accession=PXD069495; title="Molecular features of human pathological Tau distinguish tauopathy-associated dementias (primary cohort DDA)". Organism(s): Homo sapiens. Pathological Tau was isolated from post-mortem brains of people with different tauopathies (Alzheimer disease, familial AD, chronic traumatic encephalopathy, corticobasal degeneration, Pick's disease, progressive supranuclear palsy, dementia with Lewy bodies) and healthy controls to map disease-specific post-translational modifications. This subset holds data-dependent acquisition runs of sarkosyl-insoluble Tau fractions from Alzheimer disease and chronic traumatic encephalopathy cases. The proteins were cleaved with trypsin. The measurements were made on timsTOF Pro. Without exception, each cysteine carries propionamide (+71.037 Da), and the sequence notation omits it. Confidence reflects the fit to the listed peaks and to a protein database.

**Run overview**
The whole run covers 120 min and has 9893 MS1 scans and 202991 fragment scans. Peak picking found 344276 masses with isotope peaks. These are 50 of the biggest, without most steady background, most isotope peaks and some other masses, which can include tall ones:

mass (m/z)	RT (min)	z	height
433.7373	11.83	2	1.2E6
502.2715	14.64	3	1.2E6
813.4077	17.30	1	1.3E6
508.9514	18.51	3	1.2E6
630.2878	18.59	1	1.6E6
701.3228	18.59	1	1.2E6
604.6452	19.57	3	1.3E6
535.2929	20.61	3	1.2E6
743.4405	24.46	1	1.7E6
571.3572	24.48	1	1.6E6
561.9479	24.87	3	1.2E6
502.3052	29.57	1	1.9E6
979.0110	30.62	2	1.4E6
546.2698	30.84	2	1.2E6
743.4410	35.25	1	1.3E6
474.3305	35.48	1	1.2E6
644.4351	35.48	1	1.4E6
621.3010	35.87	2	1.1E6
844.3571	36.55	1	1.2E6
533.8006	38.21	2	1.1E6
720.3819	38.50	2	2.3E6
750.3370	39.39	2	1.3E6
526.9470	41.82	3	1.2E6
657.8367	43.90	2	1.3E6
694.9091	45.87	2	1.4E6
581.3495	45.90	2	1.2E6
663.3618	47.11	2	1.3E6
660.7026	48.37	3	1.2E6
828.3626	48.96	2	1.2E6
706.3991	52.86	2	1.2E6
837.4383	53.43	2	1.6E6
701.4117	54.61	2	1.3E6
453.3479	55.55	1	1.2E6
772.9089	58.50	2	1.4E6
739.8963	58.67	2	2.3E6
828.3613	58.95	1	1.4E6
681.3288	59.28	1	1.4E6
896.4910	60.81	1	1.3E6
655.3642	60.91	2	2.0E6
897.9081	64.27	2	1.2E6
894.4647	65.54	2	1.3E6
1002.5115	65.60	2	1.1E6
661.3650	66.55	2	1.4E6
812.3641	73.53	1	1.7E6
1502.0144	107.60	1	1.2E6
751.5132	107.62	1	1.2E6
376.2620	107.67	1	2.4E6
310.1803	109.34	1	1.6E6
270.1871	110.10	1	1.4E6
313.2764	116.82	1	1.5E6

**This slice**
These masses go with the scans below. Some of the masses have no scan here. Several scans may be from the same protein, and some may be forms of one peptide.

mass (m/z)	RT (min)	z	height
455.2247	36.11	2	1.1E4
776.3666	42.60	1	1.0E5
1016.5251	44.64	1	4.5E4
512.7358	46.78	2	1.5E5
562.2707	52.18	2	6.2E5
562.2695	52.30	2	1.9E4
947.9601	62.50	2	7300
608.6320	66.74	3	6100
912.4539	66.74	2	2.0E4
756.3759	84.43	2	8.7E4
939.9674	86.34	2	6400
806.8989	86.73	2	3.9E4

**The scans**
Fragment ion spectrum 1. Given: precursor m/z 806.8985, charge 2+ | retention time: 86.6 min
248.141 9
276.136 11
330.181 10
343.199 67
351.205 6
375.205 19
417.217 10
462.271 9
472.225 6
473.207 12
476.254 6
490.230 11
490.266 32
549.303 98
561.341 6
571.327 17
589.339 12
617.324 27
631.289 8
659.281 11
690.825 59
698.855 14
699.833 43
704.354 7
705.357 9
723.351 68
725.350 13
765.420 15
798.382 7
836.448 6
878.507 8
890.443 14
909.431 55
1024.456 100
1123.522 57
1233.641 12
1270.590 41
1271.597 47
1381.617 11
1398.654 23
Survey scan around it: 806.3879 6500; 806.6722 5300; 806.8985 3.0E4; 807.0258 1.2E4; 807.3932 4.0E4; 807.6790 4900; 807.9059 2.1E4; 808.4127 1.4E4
Fragment assignments: 1024.456 y8; 549.303 y5; 723.351 y6; 343.199 b3; 690.825 y11-H2O(2+); 1123.522 y9; 909.431 y7; 1271.597 y10 iso1; 699.833 y11(2+); 1270.590 y10; 490.266 b4; 1398.654 y11; 375.205 int. QFV; 571.327 b5-H2O; 890.443 b7; 589.339 b5; 1381.617 y11-NH3; 490.230 int. QFVD; 276.136 int. QF; 248.141 int. QF-CO; 462.271 a4; 704.354 b6; 798.382 p-NH3(2+); 561.341 a5; 351.205 y3
Rank 1: TIQFVDWCPTGFK (confidence 99%)
Protein: Tubulin alpha-1A chain (TUBA1A, Q71U36) (or a close relative)

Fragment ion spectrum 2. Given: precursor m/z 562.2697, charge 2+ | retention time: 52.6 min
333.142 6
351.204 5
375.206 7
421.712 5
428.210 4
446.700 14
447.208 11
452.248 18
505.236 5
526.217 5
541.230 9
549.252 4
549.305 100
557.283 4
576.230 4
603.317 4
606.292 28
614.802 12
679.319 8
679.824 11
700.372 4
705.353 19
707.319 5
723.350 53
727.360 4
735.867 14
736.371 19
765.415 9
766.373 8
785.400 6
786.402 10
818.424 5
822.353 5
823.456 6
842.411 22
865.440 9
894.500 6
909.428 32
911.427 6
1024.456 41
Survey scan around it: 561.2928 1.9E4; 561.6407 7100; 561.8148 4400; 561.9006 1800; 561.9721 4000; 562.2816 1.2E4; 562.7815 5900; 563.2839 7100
Relative to scan 1, the neutral mass is about 489.26 Da lighter. Shared peaks include that scan's y3, y5, y6, y7 and y8.
Fragment assignments: 549.305 y5; 723.350 y6; 1024.456 y8; 909.428 y7; 452.248 y4; 446.700 y7-NH3(2+); 351.204 y3
Rank 1: VDWCPTGFK (confidence 99%)
Protein: Tubulin alpha-1A chain (TUBA1A, Q71U36) (or a close relative)

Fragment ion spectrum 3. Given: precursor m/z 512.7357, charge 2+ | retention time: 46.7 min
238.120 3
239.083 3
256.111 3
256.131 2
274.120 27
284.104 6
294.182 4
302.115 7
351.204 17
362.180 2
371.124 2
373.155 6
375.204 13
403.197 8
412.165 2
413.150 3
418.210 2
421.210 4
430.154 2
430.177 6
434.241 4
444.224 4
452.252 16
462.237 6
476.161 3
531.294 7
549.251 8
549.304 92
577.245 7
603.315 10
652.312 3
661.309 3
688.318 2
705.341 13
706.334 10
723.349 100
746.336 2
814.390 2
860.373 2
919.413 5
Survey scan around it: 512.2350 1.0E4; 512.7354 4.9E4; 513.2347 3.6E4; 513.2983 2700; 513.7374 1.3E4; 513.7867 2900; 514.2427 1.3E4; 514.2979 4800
Relative to scan 2, this peptide measures about 99.07 Da lighter. The peaks in common include that scan's y3, y4, y5 and y6.
Fragment assignments: 723.349 y6; 549.304 y5; 274.120 a2; 351.204 y3; 452.252 y4; 705.341 y6-H2O; 403.197 int. PTGF; 531.294 y5-H2O; 302.115 b2; 373.155 int. CPT; 284.104 b2-H2O; 430.177 int. CPTG; 294.182 y2; 434.241 y4-H2O; 476.161 b3; 238.120 int. PTG-H2O; 362.180 y6(2+); 256.131 int. PTG
Rank 1: DWCPTGFK (confidence 99%)
Protein: Tubulin alpha-1A chain (TUBA1A, Q71U36) (or a close relative)

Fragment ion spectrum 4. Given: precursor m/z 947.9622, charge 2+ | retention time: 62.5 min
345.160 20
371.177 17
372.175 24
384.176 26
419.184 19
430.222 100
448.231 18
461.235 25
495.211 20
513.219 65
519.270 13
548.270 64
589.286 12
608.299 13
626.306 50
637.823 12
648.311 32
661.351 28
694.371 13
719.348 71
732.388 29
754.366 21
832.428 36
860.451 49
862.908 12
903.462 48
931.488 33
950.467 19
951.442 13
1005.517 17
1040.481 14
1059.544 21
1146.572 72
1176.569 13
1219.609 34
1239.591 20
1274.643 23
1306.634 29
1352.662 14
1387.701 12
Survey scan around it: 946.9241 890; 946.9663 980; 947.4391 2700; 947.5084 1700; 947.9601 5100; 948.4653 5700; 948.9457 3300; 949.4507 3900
Fragment assignments: 430.222 y3-H2O; 719.348 y6; 903.462 y8; 832.428 y7; 1219.609 y11; 648.311 y5; 1306.634 y12; 345.160 b3; 448.231 y3; 1176.569 b11; 519.270 y4; 589.286 b5; 862.908 y15(2+)
Rank 1: AVCMLSNTTAIAEAW(+15.99)AR (confidence 70%)
Protein: Tubulin alpha-1A chain (TUBA1A, Q71U36) (or a close relative), if the peptide is right

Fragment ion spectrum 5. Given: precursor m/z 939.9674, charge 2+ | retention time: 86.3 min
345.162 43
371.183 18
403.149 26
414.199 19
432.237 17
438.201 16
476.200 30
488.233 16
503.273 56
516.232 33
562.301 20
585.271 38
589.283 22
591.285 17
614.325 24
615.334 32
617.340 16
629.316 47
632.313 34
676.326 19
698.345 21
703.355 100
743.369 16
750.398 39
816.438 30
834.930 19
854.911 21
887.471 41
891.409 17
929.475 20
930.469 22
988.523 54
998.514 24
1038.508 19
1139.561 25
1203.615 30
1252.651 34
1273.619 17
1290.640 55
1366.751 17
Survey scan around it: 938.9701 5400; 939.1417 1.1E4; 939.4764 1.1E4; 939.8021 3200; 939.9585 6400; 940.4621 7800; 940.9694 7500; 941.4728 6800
Fragment assignments: 703.355 y6; 503.273 y4; 1290.640 y12; 988.523 y9; 345.162 b3; 887.471 y8; 632.313 y5; 1203.615 y11; 816.438 y7; 476.200 b4; 589.283 b5; 854.911 y15(2+); 676.326 b6; 891.409 b8; 1273.619 y12-NH3; 432.237 y3
Rank 1: AVCMLSNTTAIAEAWAR (confidence 99%)
Protein: Tubulin alpha-1A chain (TUBA1A, Q71U36) (or a close relative)

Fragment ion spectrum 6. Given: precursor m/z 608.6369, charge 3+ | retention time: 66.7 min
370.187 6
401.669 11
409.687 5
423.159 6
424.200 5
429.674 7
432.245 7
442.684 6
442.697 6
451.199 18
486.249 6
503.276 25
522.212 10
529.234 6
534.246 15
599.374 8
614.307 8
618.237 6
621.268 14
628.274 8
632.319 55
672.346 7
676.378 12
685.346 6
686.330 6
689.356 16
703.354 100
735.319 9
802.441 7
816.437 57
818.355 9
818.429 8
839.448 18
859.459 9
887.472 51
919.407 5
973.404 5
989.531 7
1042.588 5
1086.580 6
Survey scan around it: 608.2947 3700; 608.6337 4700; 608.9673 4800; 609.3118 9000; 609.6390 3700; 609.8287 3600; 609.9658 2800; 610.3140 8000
Relative to scan 5, the neutral mass is about 55.03 Da lighter. Recurring here: scan 5's y4, y5, y6, y7 and y8. Moved by the same mass: scan 5's b5 to 534.246 (b4 here).
Fragment assignments: 703.354 y6; 816.437 y7; 632.319 y5; 887.472 y8; 503.276 y4; 534.246 b4; 621.268 b5; 735.319 b6; 818.355 b7-H2O; 614.307 y5-H2O; 685.346 y6-H2O; 486.249 y4-NH3; 686.330 y6-NH3; 919.407 b8-H2O
Rank 1: VCM(+15.99)LSNTTAIAEAWAR (confidence 99%)
Protein: Tubulin alpha-1A chain (TUBA1A, Q71U36) (or a close relative)

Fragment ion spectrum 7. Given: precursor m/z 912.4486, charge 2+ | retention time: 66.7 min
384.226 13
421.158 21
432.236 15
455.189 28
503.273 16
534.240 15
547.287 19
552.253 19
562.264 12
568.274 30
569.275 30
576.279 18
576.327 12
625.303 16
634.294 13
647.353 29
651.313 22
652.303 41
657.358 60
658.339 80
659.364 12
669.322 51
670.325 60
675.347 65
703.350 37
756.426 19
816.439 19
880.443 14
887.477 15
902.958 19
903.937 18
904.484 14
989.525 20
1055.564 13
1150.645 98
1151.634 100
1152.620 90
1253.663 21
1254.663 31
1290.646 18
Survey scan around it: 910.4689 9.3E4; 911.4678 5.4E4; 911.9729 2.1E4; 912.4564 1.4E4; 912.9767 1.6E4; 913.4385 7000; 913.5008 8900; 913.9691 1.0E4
The same neutral mass as scan 6, in a different charge state and at about the same time. The peaks in common include that scan's b4, y4, y6, y7 and y8.
Fragment assignments: 703.350 y6; 421.158 b3; 816.439 y7; 903.937 p-NH3(2+); 1290.646 y12; 503.273 y4; 432.236 y3; 887.477 y8; 534.240 b4; 880.443 p-CH4SO(2+)
Rank 1: VCM(+15.99)LSNTTAIAEAWAR (confidence 90%)
Protein: Tubulin alpha-1A chain (TUBA1A, Q71U36) (or a close relative)

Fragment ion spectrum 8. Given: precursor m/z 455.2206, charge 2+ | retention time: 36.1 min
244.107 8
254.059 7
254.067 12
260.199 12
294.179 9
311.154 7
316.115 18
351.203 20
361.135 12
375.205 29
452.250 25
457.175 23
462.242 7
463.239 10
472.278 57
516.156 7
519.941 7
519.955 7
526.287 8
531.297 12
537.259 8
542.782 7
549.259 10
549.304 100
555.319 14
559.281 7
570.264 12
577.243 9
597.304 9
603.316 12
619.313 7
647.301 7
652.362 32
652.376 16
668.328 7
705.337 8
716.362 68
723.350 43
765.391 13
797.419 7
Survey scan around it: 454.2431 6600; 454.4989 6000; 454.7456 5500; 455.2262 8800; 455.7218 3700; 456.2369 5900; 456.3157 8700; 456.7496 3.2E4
Compared with scan 3, this peptide measures about 115.03 Da lighter. Recurring here: scan 3's y2, y3, y4, y5 and y6. Shifted by that mass: scan 3's b3 to 361.135 (b2 here).
Fragment assignments: 549.304 y5; 723.350 y6; 452.250 y4; 351.203 y3; 361.135 b2; 531.297 y5-H2O; 294.179 y2; 705.337 y6-H2O
Rank 1: WCPTGFK (confidence 99%)
Protein: Tubulin alpha-1A chain (TUBA1A, Q71U36) (or a close relative)

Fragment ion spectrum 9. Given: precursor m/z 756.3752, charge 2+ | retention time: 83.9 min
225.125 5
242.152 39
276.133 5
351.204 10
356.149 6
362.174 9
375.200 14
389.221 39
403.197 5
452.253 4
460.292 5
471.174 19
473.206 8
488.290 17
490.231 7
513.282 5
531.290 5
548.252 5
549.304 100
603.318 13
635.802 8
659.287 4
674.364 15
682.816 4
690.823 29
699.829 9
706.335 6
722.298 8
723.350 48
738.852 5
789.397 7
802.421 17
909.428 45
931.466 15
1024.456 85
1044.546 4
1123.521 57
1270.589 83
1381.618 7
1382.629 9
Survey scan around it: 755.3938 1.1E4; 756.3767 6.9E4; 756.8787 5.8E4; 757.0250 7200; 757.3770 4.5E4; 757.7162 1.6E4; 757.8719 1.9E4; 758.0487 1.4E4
Compared with scan 1, the neutral mass is about 101.05 Da lighter. The peaks in common include scan 1's y3, y5, y6, y7, y8, y9, y10 and y11(2+). Shifted by that mass: that scan's b3 to 242.152 (b2 here), b4 to 389.221 (b3 here), b5 to 488.290 (b4 here), b6 to 603.318 (b5 here), b7 to 789.397 (b6 here).
Fragment assignments: 549.304 y5; 1024.456 y8; 1270.589 y10; 1123.521 y9; 723.350 y6; 909.428 y7; 242.152 b2; 389.221 b3; 690.823 y11-H2O(2+); 488.290 b4; 603.318 b5; 351.204 y3; 699.829 y11(2+); 362.174 y6(2+); 1382.629 y11-NH3 iso1; 635.802 y10(2+); 490.231 int. QFVD; 1381.618 y11-NH3; 789.397 b6; 706.335 y6-NH3; 460.292 a4; 531.290 y5-H2O; 548.252 int. FVDW; 225.125 b2-NH3; 276.133 int. QF; 403.197 int. PTGF; 452.253 y4
Rank 1: IQFVDWCPTGFK (confidence 99%)
Protein: Tubulin alpha-1A chain (TUBA1A, Q71U36) (or a close relative)

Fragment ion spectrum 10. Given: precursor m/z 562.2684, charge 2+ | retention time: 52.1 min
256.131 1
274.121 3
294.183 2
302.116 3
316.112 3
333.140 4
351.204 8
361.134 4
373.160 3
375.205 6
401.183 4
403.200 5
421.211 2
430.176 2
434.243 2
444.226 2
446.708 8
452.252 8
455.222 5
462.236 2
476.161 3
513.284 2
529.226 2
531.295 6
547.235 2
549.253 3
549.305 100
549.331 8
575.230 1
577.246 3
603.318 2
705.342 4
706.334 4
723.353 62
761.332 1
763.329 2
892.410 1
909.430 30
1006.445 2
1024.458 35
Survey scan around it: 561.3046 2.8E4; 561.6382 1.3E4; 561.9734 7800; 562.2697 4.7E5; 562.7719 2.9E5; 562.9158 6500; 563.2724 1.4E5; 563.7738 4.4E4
Same precursor as scan 2 and at about the same time. The peaks in common include scan 2's y3, y4, y5, y6, y7 and y8.
Fragment assignments: 549.305 y5; 723.353 y6; 1024.458 y8; 909.430 y7; 452.252 y4; 446.708 y7-NH3(2+); 351.204 y3; 531.295 y5-H2O; 455.222 y7(2+); 403.200 int. PTGF; 361.134 int. WC; 705.342 y6-H2O; 401.183 b3; 333.140 int. WC-CO; 476.161 int. DWC; 274.121 int. DW-CO; 302.116 int. DW; 1006.445 y8-H2O; 547.235 a4; 430.176 int. CPTG; 294.183 y2; 434.243 y4-H2O; 892.410 y7-NH3; 256.131 int. PTG; 575.230 b4
Rank 1: VDWCPTGFK (confidence 99%)
Protein: Tubulin alpha-1A chain (TUBA1A, Q71U36) (or a close relative)

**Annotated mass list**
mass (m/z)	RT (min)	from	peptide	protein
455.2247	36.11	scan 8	WCPTGFK	TUBA1A (or a close relative)
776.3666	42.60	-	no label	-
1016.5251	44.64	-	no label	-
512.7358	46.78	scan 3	DWCPTGFK	TUBA1A (or a close relative)
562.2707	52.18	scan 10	VDWCPTGFK	TUBA1A (or a close relative)
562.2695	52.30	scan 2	VDWCPTGFK	TUBA1A (or a close relative)
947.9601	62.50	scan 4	AVCMLSNTTAIAEAW(+15.99)AR (uncertain)	TUBA1A (or a close relative), if the peptide is right
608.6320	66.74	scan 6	VCM(+15.99)LSNTTAIAEAWAR	TUBA1A (or a close relative)
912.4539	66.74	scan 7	VCM(+15.99)LSNTTAIAEAWAR	TUBA1A (or a close relative)
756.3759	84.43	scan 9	IQFVDWCPTGFK	TUBA1A (or a close relative)
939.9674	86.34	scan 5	AVCMLSNTTAIAEAWAR	TUBA1A (or a close relative)
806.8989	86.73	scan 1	TIQFVDWCPTGFK	TUBA1A (or a close relative)

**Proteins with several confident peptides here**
- Scans 1, 2, 3, 5, 6, 7, 8, 9 and 10: 7 peptides of Tubulin alpha-1A chain (TUBA1A, Q71U36). These scans cover residues 340-352 and 374-390 of its 451 residues. Each could also come from a close relative. Scan 4 may belong here too.